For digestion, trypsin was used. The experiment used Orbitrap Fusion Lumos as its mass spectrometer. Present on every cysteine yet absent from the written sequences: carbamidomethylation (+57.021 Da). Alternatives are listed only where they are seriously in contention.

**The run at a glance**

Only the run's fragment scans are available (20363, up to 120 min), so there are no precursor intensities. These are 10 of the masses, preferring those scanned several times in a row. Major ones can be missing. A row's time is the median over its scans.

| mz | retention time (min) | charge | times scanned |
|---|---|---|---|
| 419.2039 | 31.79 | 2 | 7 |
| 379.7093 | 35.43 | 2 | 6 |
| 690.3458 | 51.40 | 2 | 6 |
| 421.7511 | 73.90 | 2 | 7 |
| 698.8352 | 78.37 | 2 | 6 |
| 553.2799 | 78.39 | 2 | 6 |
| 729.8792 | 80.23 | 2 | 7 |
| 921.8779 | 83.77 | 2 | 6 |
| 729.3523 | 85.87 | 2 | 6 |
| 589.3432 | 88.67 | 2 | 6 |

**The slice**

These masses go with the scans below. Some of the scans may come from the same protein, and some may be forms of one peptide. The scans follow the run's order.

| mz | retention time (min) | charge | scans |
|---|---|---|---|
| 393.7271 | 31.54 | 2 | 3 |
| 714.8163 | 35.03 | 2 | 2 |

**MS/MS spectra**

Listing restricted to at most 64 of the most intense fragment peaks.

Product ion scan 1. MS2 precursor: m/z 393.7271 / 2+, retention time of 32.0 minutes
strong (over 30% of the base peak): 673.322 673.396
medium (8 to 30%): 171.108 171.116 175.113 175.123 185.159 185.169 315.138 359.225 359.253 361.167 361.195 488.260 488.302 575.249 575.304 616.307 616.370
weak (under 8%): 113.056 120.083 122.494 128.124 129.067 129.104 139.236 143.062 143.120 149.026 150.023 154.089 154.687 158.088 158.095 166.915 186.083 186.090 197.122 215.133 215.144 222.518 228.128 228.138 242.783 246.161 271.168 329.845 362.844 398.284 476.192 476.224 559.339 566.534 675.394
Peptide: IGGALEAR
Conf.: high, 90%
Peak identities: y1 (175.123); y2 (246.161); y4 (488.302); y5 (559.339); b2 (171.116); b3 (228.138); y1-NH3 (158.095); y5-H2O 2+ (271.168); a2 (143.120)

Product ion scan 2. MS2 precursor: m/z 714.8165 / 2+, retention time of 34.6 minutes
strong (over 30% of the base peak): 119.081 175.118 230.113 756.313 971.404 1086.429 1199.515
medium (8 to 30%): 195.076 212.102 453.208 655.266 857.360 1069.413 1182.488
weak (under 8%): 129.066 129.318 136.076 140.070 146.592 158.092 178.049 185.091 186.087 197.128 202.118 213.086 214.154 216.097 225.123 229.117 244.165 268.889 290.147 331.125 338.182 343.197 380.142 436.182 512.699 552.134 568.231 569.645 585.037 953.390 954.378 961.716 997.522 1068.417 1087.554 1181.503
Peptide: TQIQDTSSDYDR
Conf.: low, 60%
Other possibilities: TQIDQTSSDYDR (very low, 35%)
Two adjacent residues could be the other way round.
Peak identities for the first candidate: y1 (175.118); y2 (290.147); y3 (453.208); y4 (568.231); y5 (655.266); y9 (1086.429); y10 (1199.515); b2 (230.113); b3 (343.197); y1-NH3 (158.092); y3-NH3 (436.182); y9-H2O (1068.417); y9-NH3 (1069.413); y10-H2O (1181.503); y10-NH3 (1182.488); b2-H2O (212.102); b2-NH3 (213.086); a2 (202.118); Imm-Y (136.076)

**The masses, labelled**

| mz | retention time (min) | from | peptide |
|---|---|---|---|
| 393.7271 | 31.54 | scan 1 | IGGALEAR |
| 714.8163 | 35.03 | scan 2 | TQIQDTSSDYDR (uncertain) |